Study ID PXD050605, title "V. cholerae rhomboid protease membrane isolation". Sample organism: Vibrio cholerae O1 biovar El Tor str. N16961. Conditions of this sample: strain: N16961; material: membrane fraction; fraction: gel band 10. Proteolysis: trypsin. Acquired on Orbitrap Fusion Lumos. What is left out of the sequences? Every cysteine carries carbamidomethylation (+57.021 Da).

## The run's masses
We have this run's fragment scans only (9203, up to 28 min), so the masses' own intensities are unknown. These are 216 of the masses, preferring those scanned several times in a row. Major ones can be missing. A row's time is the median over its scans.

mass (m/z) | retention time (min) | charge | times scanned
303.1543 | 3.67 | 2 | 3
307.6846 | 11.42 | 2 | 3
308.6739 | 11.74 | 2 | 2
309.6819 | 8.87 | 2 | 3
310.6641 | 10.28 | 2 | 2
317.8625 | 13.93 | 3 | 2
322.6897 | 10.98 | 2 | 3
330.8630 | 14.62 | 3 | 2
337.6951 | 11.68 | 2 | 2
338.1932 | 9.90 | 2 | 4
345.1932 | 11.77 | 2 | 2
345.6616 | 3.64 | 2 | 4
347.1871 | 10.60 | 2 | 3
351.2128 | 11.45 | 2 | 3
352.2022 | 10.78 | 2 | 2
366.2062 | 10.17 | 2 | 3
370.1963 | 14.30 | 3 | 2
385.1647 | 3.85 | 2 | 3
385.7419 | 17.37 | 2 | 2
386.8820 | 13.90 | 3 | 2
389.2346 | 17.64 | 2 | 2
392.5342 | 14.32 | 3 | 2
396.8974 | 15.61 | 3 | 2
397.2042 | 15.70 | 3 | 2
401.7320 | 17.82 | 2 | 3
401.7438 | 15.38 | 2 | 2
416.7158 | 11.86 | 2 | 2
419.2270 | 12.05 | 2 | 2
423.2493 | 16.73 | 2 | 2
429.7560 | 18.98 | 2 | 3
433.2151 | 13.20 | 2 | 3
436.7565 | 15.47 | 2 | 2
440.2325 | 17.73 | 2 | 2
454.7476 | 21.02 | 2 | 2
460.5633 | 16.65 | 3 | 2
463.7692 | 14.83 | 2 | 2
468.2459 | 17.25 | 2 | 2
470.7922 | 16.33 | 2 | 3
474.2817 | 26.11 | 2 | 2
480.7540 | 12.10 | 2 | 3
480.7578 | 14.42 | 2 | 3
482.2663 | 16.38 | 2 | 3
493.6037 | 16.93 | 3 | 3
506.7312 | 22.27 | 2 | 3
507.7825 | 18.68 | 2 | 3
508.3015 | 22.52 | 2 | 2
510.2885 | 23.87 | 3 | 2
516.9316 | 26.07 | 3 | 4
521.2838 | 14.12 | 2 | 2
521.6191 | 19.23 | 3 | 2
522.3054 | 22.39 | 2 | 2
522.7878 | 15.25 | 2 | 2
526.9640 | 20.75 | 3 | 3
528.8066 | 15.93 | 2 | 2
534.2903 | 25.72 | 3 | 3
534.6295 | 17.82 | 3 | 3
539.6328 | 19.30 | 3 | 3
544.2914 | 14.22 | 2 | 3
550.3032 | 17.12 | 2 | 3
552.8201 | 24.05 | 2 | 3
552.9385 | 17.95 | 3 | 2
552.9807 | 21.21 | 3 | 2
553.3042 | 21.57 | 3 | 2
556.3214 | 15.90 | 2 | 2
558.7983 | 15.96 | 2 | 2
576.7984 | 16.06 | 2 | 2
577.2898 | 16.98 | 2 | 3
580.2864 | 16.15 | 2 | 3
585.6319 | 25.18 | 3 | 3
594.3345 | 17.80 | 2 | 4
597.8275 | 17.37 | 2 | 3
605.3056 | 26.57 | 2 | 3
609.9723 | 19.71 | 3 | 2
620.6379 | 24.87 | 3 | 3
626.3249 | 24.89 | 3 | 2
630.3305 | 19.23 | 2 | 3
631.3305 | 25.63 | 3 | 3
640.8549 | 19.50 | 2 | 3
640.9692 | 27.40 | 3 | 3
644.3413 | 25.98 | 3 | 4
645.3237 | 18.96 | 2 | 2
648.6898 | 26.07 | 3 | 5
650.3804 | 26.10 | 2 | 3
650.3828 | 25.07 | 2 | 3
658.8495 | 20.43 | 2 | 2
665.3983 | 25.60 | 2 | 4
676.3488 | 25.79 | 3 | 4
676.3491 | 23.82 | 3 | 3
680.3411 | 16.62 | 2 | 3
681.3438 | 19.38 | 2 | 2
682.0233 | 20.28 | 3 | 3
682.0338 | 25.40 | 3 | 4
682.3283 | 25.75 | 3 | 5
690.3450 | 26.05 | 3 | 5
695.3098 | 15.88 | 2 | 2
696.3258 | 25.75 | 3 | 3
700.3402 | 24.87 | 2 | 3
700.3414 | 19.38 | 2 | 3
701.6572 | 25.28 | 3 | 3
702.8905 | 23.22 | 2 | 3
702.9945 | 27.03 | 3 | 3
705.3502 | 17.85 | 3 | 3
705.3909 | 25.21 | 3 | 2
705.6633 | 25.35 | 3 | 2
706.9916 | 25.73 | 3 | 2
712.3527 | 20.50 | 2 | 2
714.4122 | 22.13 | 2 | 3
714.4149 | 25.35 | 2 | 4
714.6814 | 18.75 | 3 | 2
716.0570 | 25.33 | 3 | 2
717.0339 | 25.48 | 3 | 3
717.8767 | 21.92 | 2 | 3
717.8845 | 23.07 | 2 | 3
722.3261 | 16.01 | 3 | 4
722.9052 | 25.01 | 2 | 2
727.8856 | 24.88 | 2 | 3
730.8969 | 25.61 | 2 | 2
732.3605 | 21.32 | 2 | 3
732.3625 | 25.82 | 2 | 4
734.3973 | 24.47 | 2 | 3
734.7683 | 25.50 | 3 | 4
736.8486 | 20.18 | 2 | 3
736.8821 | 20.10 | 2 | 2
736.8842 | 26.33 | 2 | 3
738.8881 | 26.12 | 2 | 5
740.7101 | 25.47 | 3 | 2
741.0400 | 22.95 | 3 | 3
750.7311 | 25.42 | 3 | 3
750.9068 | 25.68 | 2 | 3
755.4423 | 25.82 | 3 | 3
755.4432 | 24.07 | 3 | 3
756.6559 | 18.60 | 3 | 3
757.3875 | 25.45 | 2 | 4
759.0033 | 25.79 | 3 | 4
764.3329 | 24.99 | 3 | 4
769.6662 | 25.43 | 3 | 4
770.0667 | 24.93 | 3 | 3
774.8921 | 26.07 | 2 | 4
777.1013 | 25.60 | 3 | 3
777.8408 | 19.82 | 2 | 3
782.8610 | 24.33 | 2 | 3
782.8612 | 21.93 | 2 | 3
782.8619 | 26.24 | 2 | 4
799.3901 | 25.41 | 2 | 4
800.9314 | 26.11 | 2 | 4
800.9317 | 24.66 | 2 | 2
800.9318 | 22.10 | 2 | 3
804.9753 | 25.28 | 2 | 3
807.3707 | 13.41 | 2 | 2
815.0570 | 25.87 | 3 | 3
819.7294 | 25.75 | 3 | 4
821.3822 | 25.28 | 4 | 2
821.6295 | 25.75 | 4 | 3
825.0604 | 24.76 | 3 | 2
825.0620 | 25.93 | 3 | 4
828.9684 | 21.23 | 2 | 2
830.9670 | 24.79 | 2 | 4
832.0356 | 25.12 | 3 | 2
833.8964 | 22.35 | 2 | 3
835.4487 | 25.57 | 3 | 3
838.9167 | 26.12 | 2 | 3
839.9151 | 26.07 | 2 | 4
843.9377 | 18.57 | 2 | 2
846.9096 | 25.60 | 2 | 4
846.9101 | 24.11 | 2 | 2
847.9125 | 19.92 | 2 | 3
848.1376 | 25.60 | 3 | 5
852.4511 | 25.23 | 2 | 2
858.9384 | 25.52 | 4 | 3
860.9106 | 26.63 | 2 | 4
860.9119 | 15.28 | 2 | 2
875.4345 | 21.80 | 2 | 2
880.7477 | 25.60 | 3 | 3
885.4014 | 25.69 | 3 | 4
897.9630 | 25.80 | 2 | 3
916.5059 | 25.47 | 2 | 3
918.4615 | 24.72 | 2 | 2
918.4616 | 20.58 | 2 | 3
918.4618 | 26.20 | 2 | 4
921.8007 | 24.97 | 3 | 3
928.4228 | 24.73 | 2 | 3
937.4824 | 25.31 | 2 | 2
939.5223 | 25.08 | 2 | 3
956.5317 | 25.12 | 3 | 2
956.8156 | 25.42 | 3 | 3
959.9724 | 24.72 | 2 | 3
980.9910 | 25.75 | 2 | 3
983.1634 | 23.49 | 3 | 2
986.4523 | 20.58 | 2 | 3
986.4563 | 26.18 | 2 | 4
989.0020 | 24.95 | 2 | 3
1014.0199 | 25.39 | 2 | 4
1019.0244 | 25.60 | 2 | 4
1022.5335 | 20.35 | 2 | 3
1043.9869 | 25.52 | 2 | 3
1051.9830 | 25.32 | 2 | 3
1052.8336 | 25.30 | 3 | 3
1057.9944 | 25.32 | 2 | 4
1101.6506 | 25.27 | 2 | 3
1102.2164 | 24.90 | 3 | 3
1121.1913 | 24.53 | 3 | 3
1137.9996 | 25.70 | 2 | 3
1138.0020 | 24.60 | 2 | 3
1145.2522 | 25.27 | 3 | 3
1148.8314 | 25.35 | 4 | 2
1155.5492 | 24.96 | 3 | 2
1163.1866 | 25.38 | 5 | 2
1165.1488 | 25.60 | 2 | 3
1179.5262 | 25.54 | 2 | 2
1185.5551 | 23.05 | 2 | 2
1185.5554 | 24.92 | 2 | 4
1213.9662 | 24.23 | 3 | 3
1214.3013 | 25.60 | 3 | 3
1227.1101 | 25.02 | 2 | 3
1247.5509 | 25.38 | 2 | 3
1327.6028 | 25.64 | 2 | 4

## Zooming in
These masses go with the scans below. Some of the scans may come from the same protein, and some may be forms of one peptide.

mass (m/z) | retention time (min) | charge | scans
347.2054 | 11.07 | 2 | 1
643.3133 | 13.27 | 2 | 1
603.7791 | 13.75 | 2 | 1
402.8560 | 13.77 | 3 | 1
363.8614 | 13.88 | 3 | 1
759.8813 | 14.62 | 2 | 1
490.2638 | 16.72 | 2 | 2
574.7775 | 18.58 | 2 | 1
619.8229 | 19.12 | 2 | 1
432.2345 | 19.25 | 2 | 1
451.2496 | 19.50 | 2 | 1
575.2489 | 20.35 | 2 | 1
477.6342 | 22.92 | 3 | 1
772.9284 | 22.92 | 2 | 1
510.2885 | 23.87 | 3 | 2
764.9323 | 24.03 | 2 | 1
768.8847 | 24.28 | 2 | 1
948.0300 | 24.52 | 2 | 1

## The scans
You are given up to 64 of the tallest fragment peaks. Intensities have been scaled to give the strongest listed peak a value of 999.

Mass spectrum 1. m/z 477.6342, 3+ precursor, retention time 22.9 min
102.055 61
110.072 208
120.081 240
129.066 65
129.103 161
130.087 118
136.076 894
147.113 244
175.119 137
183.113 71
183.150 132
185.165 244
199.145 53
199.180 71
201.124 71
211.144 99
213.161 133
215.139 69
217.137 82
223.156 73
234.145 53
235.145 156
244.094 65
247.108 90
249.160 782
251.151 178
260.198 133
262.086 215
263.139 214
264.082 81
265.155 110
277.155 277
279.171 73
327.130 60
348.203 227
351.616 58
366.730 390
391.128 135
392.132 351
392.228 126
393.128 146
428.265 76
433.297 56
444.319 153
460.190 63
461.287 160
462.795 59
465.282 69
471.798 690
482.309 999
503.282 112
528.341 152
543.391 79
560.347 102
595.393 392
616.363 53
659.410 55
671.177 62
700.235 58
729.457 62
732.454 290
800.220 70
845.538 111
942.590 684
Fragment annotation: {"110.072": "imm H", "136.076": "imm Y", "175.119": "y1+", "183.150": "int(IP-CO)", "185.165": "int(VI-CO)", "211.144": "int(IP)", "213.161": "int(VI)", "223.156": "int(LH-CO)", "235.145": "int(YV-CO)", "249.160": "a2+", "251.151": "int(LH)", "263.139": "int(YV)", "277.155": "b2+", "348.203": "int(PLH)", "366.730": "y6++", "461.287": "int(IPLH)", "465.282": "y4-NH3+", "471.798": "y8++", "482.309": "y4+", "528.341": "y9++", "595.393": "y5+", "659.410": "y11++", "732.454": "y6+", "845.538": "y7+", "942.590": "y8+"}
Ranking:
- LYVIPLHLPPLR (confidence 99%)

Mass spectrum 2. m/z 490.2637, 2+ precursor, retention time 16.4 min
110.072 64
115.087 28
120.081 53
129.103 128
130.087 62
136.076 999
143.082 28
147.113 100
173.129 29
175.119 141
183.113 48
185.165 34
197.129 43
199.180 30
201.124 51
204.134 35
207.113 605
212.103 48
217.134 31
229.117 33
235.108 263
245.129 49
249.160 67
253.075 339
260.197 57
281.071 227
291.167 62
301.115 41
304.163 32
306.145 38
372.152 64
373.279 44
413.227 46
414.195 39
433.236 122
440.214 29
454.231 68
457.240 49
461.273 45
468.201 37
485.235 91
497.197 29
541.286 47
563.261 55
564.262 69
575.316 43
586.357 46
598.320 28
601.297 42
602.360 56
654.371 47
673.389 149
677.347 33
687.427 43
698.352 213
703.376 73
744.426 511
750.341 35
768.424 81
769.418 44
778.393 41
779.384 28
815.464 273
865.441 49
Fragment annotation: {"115.087": "int(AA-CO)", "129.103": "y1-H2O+", "130.087": "y1-NH3+", "136.076": "imm Y", "143.082": "int(AA)", "147.113": "y1+", "201.124": "int(DL-CO)", "207.113": "a2+", "229.117": "int(DL)", "235.108": "b2+", "260.197": "y2+", "301.115": "int(AND)", "306.145": "b3+", "372.152": "int(AAND)", "373.279": "y3+", "414.195": "int(ANDL)", "673.389": "y6+", "744.426": "y7+", "815.464": "y8+"}
Ranking:
- YAAANDLIK with an M+1 precursor (confidence 85%)
- YLQLASER (confidence 10%)
The fragments do not clearly separate these candidates.

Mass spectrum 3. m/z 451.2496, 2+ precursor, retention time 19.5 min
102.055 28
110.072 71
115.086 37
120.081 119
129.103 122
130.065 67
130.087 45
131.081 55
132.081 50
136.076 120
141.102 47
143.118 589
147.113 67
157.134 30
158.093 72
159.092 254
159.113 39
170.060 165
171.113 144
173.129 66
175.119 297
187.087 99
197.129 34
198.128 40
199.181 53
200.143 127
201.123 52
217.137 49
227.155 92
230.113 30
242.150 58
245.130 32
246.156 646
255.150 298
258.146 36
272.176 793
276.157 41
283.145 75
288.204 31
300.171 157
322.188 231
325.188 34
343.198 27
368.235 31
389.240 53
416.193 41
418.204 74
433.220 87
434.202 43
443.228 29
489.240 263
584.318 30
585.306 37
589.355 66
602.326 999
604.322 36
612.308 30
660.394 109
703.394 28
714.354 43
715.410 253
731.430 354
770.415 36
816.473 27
Fragment annotation: {"158.093": "y1-NH3+", "159.092": "imm W", "175.119": "y1+", "242.150": "int(LAG)", "246.156": "y2+", "272.176": "a2+", "300.171": "b2+", "418.204": "y4+", "489.240": "y5+", "584.318": "y6-H2O+", "602.326": "y6+", "715.410": "y7+"}
Ranking:
- WILAGDAR (confidence 99%)

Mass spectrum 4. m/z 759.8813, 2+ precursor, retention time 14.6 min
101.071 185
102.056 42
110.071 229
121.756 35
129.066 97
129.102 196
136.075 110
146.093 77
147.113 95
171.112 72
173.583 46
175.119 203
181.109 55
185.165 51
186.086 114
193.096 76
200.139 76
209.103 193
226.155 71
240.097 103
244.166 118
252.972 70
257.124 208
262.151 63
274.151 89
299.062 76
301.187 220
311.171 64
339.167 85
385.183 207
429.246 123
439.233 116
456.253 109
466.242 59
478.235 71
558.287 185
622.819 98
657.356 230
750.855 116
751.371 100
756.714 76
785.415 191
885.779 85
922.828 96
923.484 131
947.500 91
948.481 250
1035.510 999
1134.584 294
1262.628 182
Fragment annotation: {"101.071": "a2+", "102.056": "imm E", "129.066": "b2+", "129.102": "y1-H2O+", "136.075": "imm Y", "147.113": "y1+", "186.086": "int(GQ)", "226.155": "y2-H2O+", "240.097": "b3-NH3+", "244.166": "y2+", "257.124": "b3+", "301.187": "y3+", "385.183": "b4+", "429.246": "y4+", "466.242": "b5-H2O+", "558.287": "y5+", "622.819": "y11-H2O++", "657.356": "y6+", "751.371": "parent-NH3++", "785.415": "y7+", "948.481": "y8+", "1035.510": "y9+", "1134.584": "y10+", "1262.628": "y11+"}
Ranking:
- AGQQVSYQVEQGPK (confidence 99%)

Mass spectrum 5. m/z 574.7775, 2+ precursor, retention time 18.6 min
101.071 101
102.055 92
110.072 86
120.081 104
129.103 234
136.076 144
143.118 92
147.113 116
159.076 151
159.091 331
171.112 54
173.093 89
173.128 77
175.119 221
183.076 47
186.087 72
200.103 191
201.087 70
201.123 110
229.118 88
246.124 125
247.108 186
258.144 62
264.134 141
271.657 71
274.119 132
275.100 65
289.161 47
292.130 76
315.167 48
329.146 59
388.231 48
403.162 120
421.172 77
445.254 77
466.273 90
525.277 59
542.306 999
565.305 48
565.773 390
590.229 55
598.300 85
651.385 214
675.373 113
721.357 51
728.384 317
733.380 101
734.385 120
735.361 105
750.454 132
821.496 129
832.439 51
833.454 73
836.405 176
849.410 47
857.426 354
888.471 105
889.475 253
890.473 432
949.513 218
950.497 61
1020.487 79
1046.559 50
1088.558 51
Fragment annotation: {"101.071": "a1+", "102.055": "imm E", "136.076": "imm Y", "159.091": "imm W", "175.119": "y1+", "264.134": "a2+", "271.657": "y5++", "274.119": "b2-H2O+", "275.100": "b2-NH3+", "292.130": "b2+", "388.231": "y3+", "403.162": "b3-H2O+", "421.172": "b3+", "445.254": "y4+", "525.277": "y5-NH3+", "542.306": "y5+", "565.773": "parent-H2O++", "590.229": "b4-NH3+", "728.384": "y6+", "857.426": "y7+", "1020.487": "y8+"}
Ranking:
- QYEWPGNVR (confidence 99%)

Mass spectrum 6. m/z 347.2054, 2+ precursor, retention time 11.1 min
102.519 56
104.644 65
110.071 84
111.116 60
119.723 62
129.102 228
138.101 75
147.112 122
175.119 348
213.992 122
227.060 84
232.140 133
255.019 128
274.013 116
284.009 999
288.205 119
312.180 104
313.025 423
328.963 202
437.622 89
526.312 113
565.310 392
Fragment annotation: no ion series assigned
Ranking: no confident match

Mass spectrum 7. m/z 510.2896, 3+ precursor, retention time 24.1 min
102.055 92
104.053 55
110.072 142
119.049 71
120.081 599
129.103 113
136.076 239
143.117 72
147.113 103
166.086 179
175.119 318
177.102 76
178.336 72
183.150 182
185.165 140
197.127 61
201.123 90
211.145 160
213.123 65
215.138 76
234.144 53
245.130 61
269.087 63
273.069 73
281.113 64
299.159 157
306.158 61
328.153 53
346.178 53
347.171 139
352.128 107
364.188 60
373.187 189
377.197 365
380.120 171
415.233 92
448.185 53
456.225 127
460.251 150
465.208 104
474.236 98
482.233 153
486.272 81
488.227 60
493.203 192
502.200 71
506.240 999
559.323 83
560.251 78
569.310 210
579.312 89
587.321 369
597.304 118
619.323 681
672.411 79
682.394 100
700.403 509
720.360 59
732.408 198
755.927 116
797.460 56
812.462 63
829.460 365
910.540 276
Fragment annotation: {"102.055": "imm E", "104.053": "imm M", "120.081": "imm F", "175.119": "y1+", "183.150": "a2+", "197.127": "int(TL-H2O)", "211.145": "b2+", "215.138": "int(TL)", "245.130": "int(PF)", "306.158": "y2+", "373.187": "int(PFQ)", "377.197": "y3+", "415.233": "y7++", "474.236": "int(PFQT)", "486.272": "b4+", "488.227": "y4-H2O+", "506.240": "y4+", "559.323": "a5+", "569.310": "b5-H2O+", "587.321": "b5+", "619.323": "y5+", "672.411": "a6+", "682.394": "b6-H2O+", "700.403": "b6+", "732.408": "y6+", "797.460": "b7+", "829.460": "y7+", "910.540": "b8+"}
Ranking:
- IPFQTLPLIEAMR (confidence 99%)

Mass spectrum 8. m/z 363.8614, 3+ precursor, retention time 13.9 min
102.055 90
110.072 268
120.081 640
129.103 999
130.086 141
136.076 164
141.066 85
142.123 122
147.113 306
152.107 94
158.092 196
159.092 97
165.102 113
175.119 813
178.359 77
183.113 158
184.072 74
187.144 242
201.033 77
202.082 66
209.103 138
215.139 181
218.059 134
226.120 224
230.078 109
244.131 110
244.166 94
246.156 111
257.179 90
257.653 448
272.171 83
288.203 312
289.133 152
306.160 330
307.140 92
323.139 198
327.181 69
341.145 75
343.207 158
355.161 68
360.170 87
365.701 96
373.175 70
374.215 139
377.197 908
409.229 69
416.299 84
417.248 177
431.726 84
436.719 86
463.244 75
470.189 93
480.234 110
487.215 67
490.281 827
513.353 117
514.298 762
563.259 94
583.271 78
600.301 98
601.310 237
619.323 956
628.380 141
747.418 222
Fragment annotation: {"102.055": "imm E", "158.092": "y1-NH3+", "175.119": "y1+", "289.133": "y2-NH3+", "306.160": "y2+", "360.170": "y3-NH3+", "365.701": "y6-NH3++", "374.215": "y6++", "377.197": "y3+", "431.726": "y7++", "480.234": "y8-NH3++", "487.215": "int(NDKE)", "490.281": "y4+", "583.271": "b5-NH3+", "600.301": "b5+", "601.310": "y5-H2O+", "619.323": "y5+", "747.418": "y6+"}
Ranking:
- LNDKEIAMR (confidence 99%)

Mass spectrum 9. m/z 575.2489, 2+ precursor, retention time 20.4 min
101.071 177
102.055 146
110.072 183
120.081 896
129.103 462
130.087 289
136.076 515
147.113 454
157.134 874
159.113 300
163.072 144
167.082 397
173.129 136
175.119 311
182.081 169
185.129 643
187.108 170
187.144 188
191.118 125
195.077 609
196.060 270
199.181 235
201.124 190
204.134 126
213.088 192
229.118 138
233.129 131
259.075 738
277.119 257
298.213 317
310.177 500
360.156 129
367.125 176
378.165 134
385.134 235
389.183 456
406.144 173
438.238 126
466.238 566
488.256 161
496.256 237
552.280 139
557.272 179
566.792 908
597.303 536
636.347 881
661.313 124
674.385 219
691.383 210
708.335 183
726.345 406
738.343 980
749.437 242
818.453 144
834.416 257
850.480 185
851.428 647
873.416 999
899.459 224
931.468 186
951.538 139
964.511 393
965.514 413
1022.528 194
Fragment annotation: {"102.055": "a1+", "120.081": "imm F", "129.103": "y1-H2O+", "130.087": "y1-NH3+", "136.076": "imm Y", "147.113": "y1+", "213.088": "b2-CH4SO+", "259.075": "b2-H2O+", "310.177": "y2+", "360.156": "b3-CH4SO+", "378.165": "int(FET)", "406.144": "b3-H2O+", "496.256": "y3+", "597.303": "y4+", "708.335": "y5-H2O+", "726.345": "y5+", "873.416": "y6+"}
Ranking:
- EM[Oxidation]FETWYK (confidence 99%)

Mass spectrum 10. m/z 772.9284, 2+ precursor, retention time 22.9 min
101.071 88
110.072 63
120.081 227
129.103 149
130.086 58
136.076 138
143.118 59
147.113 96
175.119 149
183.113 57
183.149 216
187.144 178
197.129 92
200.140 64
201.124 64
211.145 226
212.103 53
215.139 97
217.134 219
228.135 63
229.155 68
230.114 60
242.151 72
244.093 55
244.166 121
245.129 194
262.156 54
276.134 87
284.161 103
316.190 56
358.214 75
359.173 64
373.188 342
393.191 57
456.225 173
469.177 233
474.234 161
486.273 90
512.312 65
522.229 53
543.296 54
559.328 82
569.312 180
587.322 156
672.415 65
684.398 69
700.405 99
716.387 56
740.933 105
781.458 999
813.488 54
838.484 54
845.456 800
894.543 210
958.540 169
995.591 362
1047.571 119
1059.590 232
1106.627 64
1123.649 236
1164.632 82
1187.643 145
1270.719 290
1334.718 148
Compared with scan 7, the neutral mass is about 16.00 Da heavier. Shared peaks include scan 7's b2+, b4+, b5+, b6+ and y1+. Shifted by that mass: that scan's y3+ to 393.191, y4+ to 522.229, y7+ to 845.456.
Fragment annotation: {"101.071": "imm Q", "120.081": "imm F", "175.119": "y1+", "183.149": "a2+", "211.145": "b2+", "358.214": "b3+", "373.188": "int(PFQ)", "393.191": "y3+", "474.234": "int(PFQT)", "486.273": "b4+", "522.229": "y4+", "559.328": "a5+", "569.312": "b5-H2O+", "587.322": "b5+", "700.405": "b6+", "716.387": "y12++", "740.933": "parent-CH4SO++", "781.458": "y7-CH4SO+", "845.456": "y7+", "894.543": "y8-CH4SO+", "958.540": "y8+", "995.591": "y9-CH4SO+", "1059.590": "y9+", "1123.649": "y10-CH4SO+", "1187.643": "y10+", "1270.719": "y11-CH4SO+", "1334.718": "y11+"}
Ranking:
- IPFQTLPLIEAM[Oxidation]R (confidence 99%)

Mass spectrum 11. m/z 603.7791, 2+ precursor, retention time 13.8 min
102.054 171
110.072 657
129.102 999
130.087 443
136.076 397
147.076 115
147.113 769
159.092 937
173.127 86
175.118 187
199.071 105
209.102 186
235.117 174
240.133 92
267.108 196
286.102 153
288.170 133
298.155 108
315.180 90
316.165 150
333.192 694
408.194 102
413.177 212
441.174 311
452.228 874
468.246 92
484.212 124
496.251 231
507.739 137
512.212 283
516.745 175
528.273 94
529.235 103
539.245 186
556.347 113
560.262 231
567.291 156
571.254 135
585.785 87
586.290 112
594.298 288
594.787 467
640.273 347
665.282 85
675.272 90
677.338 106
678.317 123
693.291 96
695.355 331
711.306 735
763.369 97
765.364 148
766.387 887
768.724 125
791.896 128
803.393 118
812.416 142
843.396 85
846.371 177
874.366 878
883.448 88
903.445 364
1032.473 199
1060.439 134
Fragment annotation: {"102.054": "imm E", "110.072": "imm H", "129.102": "y1-H2O+", "130.087": "y1-NH3+", "136.076": "imm Y", "147.076": "a2+", "147.113": "y1+", "159.092": "imm W", "209.102": "int(HA)", "267.108": "int(EH)", "286.102": "b3-H2O+", "315.180": "y2-H2O+", "316.165": "y2-NH3+", "333.192": "y2+", "413.177": "a4+", "441.174": "b4+", "452.228": "y7++", "484.212": "a5+", "496.251": "y3+", "507.739": "y8-H2O++", "512.212": "b5+", "516.745": "y8++", "560.262": "y9++", "567.291": "y4+", "640.273": "b6+", "678.317": "y5-NH3+", "693.291": "b7-H2O+", "695.355": "y5+", "711.306": "b7+", "766.387": "y6+", "846.371": "a8+", "874.366": "b8+", "903.445": "y7+", "1032.473": "y8+", "1060.439": "b9+"}
Ranking:
- SSEHAQAYWK (confidence 99%)

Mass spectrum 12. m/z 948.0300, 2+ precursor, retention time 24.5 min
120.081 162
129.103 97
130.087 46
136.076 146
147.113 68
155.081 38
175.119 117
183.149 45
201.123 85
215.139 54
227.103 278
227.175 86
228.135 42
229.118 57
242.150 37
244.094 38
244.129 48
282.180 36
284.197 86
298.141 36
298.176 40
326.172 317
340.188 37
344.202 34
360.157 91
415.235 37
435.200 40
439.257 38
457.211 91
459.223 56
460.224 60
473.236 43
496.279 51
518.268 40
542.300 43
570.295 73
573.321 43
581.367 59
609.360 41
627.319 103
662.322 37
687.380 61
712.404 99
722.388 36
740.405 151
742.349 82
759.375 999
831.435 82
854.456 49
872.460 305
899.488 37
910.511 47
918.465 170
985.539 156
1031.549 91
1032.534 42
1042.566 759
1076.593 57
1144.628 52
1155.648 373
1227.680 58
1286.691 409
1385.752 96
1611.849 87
Fragment annotation: {"155.081": "int(PG)", "175.119": "y1+", "201.123": "int(EV-CO)", "227.103": "int(PE)", "227.175": "int(LL)", "229.118": "int(EV)", "284.197": "b3+", "326.172": "int(PEV)", "340.188": "int(LPE)", "344.202": "int(VML)", "360.157": "int(EVM)", "415.235": "int(MLGL)", "439.257": "int(LPEV)", "457.211": "int(PEVM)", "518.268": "y5+", "570.295": "int(PEVML)", "581.367": "a6+", "609.360": "b6+", "627.319": "int(PEVMLG)", "662.322": "y7+", "712.404": "a7+", "722.388": "b7-H2O+", "740.405": "b7+", "742.349": "y8-NH3+", "759.375": "y8+", "854.456": "y9-H2O+", "872.460": "y9+", "910.511": "b9+", "985.539": "y10+", "1042.566": "y11+", "1155.648": "y12+", "1286.691": "y13+", "1385.752": "y14+", "1611.849": "y16+"}
Ranking:
- LGLPEVMLGLLPGSGGTQR (confidence 90%)

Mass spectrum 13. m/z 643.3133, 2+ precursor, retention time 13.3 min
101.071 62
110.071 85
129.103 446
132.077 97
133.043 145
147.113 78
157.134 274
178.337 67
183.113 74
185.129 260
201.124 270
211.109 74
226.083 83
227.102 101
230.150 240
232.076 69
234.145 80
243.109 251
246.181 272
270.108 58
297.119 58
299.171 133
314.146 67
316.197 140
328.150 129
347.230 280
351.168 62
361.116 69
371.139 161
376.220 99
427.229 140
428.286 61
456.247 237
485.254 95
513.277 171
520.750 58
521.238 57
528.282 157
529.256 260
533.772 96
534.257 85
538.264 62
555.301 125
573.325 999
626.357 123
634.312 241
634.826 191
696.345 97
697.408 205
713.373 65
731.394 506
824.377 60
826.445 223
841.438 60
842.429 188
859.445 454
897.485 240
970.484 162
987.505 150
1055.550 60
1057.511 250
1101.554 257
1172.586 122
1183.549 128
Fragment annotation: {"110.071": "imm H", "129.103": "y1-H2O+", "133.043": "imm C(cam)", "147.113": "y1+", "201.124": "a2+", "211.109": "b2-H2O+", "234.145": "y2+", "361.116": "int(CAE)", "371.139": "b3-H2O+", "376.220": "y4+", "513.277": "y5+", "520.750": "y10-NH3++", "529.256": "y10++", "626.357": "y6+", "634.312": "parent-H2O++", "697.408": "y7+", "826.445": "y8+", "897.485": "y9+", "1057.511": "y10+"}
Ranking:
- EVCAEAIHAASK (confidence 99%)

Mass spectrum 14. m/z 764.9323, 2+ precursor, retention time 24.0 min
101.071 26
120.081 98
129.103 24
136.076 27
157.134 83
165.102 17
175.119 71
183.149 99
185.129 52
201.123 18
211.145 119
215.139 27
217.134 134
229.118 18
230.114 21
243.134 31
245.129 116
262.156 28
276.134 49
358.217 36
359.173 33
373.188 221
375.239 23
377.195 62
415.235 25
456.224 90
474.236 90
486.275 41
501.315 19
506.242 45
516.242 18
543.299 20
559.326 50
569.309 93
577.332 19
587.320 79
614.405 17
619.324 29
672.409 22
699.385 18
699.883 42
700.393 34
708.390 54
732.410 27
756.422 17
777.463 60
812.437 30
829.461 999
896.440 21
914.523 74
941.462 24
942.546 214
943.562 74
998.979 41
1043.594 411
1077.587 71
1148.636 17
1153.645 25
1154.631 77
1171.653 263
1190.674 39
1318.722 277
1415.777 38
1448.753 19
Same neutral mass as scan 7, in a different charge state and at about the same time. Shared peaks include scan 7's b5+, y1+, y3+, y4+, y5+, y6+, y7+ and y7++.
Fragment annotation: {"101.071": "imm Q", "120.081": "imm F", "175.119": "y1+", "183.149": "a2+", "211.145": "b2+", "215.139": "int(TL)", "217.134": "int(PF-CO)", "230.114": "int(QT)", "243.134": "int(IE)", "245.129": "int(PF)", "276.134": "int(FQ)", "358.217": "b3+", "373.188": "int(PFQ)", "377.195": "y3+", "415.235": "y7++", "474.236": "int(PFQT)", "486.275": "b4+", "506.242": "y4+", "559.326": "a5+", "569.309": "b5-H2O+", "587.320": "b5+", "619.324": "y5+", "699.385": "y12-H2O++", "699.883": "y12-NH3++", "708.390": "y12++", "732.410": "y6+", "756.422": "parent-NH3++", "812.437": "y7-NH3+", "829.461": "y7+", "942.546": "y8+", "1043.594": "y9+", "1153.645": "y10-H2O+", "1154.631": "y10-NH3+", "1171.653": "y10+", "1318.722": "y11+", "1415.777": "y12+"}
Ranking:
- IPFQTLPLIEAMR (confidence 99%)
Probably mixed in: ALIDGDFNEELYHYINVLR (3+), giving b2+ 185.129, y4+ 501.315, y6+ 777.463, y7+ 914.523, y8+ 1077.587, y9+ 1190.674, y11+ 1448.753

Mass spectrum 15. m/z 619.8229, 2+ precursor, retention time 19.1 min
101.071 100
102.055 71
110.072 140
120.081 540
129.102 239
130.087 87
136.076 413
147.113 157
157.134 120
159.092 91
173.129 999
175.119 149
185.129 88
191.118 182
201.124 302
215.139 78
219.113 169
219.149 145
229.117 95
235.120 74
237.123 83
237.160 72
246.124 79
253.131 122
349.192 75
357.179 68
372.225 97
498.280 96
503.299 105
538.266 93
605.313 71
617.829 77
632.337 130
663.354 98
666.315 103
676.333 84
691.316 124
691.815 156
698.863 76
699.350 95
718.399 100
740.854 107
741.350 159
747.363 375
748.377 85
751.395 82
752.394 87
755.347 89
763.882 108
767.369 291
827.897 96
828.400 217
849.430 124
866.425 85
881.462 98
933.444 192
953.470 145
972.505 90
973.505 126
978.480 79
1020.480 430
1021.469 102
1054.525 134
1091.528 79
Fragment annotation: {"101.071": "imm Q", "102.055": "imm E", "120.081": "imm F", "157.134": "a2+", "175.119": "y1+", "185.129": "b2+", "666.315": "y5+", "767.369": "y6+", "953.470": "y8+", "1054.525": "y9+"}
Ranking:
- ALTSVTSEFQR (confidence 99%)

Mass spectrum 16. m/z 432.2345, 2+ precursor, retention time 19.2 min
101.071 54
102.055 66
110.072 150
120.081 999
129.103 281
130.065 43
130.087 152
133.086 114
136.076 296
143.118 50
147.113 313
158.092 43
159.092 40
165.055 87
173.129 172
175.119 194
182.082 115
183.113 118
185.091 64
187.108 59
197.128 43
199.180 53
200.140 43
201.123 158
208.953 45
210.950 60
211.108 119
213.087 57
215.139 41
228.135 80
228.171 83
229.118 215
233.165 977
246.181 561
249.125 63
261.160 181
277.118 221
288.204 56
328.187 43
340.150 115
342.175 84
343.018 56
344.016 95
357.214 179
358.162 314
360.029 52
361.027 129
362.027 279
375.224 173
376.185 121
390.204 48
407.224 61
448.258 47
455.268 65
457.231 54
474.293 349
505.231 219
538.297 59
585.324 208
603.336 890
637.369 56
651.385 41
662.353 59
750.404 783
Fragment annotation: {"102.055": "imm E", "136.076": "imm Y", "158.092": "y1-NH3+", "175.119": "y1+", "249.125": "a2+", "277.118": "b2+", "390.204": "b3+", "750.404": "y6+"}
Ranking:
- [Acetyl]-AYILGER (confidence 30%)

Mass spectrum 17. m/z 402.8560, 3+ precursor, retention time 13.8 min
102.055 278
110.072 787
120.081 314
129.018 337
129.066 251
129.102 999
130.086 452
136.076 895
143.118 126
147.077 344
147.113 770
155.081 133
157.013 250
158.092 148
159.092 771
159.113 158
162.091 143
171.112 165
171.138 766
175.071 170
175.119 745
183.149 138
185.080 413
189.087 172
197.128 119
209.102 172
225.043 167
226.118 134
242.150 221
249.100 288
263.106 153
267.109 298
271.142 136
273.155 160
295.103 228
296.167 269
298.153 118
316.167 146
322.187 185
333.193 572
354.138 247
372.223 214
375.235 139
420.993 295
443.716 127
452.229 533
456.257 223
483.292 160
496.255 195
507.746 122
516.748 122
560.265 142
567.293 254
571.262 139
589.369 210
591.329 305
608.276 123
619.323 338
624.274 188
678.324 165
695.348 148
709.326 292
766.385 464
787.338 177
The same neutral mass as scan 11, in a different charge state and at about the same time. The peaks in common include scan 11's y2+, y3+, y4+, y5+, y6+, y7++, y8++ and y9++.
Fragment annotation: {"102.055": "imm E", "110.072": "imm H", "129.102": "y1-H2O+", "130.086": "y1-NH3+", "136.076": "imm Y", "147.077": "a2+", "147.113": "y1+", "159.092": "imm W", "175.071": "b2+", "271.142": "int(AQA)", "316.167": "y2-NH3+", "333.193": "y2+", "354.138": "int(SEH)", "443.716": "y7-NH3++", "452.229": "y7++", "496.255": "y3+", "507.746": "y8-H2O++", "516.748": "y8++", "560.265": "y9++", "567.293": "y4+", "678.324": "y5-NH3+", "695.348": "y5+", "766.385": "y6+"}
Ranking:
- SSEHAQAYWK (confidence 99%)

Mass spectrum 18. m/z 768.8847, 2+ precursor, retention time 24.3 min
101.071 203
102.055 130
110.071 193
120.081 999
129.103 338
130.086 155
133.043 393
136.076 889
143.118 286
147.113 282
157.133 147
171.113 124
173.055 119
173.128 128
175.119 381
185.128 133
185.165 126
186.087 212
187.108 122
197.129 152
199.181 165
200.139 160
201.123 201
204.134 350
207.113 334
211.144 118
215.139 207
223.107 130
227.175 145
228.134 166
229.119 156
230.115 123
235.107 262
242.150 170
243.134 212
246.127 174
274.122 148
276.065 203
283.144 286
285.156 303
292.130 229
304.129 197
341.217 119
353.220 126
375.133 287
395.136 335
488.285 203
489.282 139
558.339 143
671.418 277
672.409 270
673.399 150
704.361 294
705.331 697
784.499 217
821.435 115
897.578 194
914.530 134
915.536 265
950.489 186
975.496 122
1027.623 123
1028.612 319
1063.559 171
Fragment annotation: {"102.055": "imm E", "120.081": "imm F", "129.103": "y1-H2O+", "130.086": "y1-NH3+", "133.043": "a1+", "147.113": "y1+", "276.065": "b2+", "375.133": "b3+", "821.435": "y7+", "950.489": "y8+", "1063.559": "y9+"}
Ranking:
- CDVVIEAVFEDLK (confidence 99%)

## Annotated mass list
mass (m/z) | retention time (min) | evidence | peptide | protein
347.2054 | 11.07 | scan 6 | unassigned | -
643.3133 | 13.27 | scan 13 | EVCAEAIHAASK | luxO
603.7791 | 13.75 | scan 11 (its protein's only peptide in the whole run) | SSEHAQAYWK | Sodium symporter small subunit domain-containing protein (Q9KNM8) (rests on one peptide)
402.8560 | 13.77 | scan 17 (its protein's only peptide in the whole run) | SSEHAQAYWK | Sodium symporter small subunit domain-containing protein (Q9KNM8) (rests on one peptide)
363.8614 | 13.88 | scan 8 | LNDKEIAMR | fadJ
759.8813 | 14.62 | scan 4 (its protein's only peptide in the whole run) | AGQQVSYQVEQGPK | cspD (rests on one peptide)
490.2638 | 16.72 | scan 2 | YAAANDLIK with an M+1 precursor | diguanylate cyclase (A0A395TMR3)
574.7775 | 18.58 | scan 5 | QYEWPGNVR | luxO
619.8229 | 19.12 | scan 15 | ALTSVTSEFQR | msbA
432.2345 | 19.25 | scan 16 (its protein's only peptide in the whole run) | [Acetyl]-AYILGER (only a guess) | prmC, if the peptide is right (rests on one peptide)
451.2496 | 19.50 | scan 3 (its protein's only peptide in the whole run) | WILAGDAR | Hydrolase (Q9KQF7) (rests on one peptide)
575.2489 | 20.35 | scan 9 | EM[Oxidation]FETWYK | tdh
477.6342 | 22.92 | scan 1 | LYVIPLHLPPLR | luxO
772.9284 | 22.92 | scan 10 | IPFQTLPLIEAM[Oxidation]R | Geranyltranstransferase (Q9KTL2)
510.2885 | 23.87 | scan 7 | IPFQTLPLIEAMR | Geranyltranstransferase (Q9KTL2)
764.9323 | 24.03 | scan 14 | IPFQTLPLIEAMR | Geranyltranstransferase (Q9KTL2)
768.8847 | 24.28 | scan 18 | CDVVIEAVFEDLK | fadJ
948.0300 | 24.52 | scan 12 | LGLPEVMLGLLPGSGGTQR | fadJ

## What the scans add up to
- Scans 1, 5 and 13: 3 peptides of Regulatory protein LuxO (luxO, Q9KT84). These scans cover residues 167-178, 293-304 and 342-350 of its 455 residues.
- Scans 8, 12 and 18: 3 peptides of Fatty acid oxidation complex subunit alpha (fadJ, Q9KT58). These scans cover residues 137-155, 394-406 and 614-622 of its 708 residues.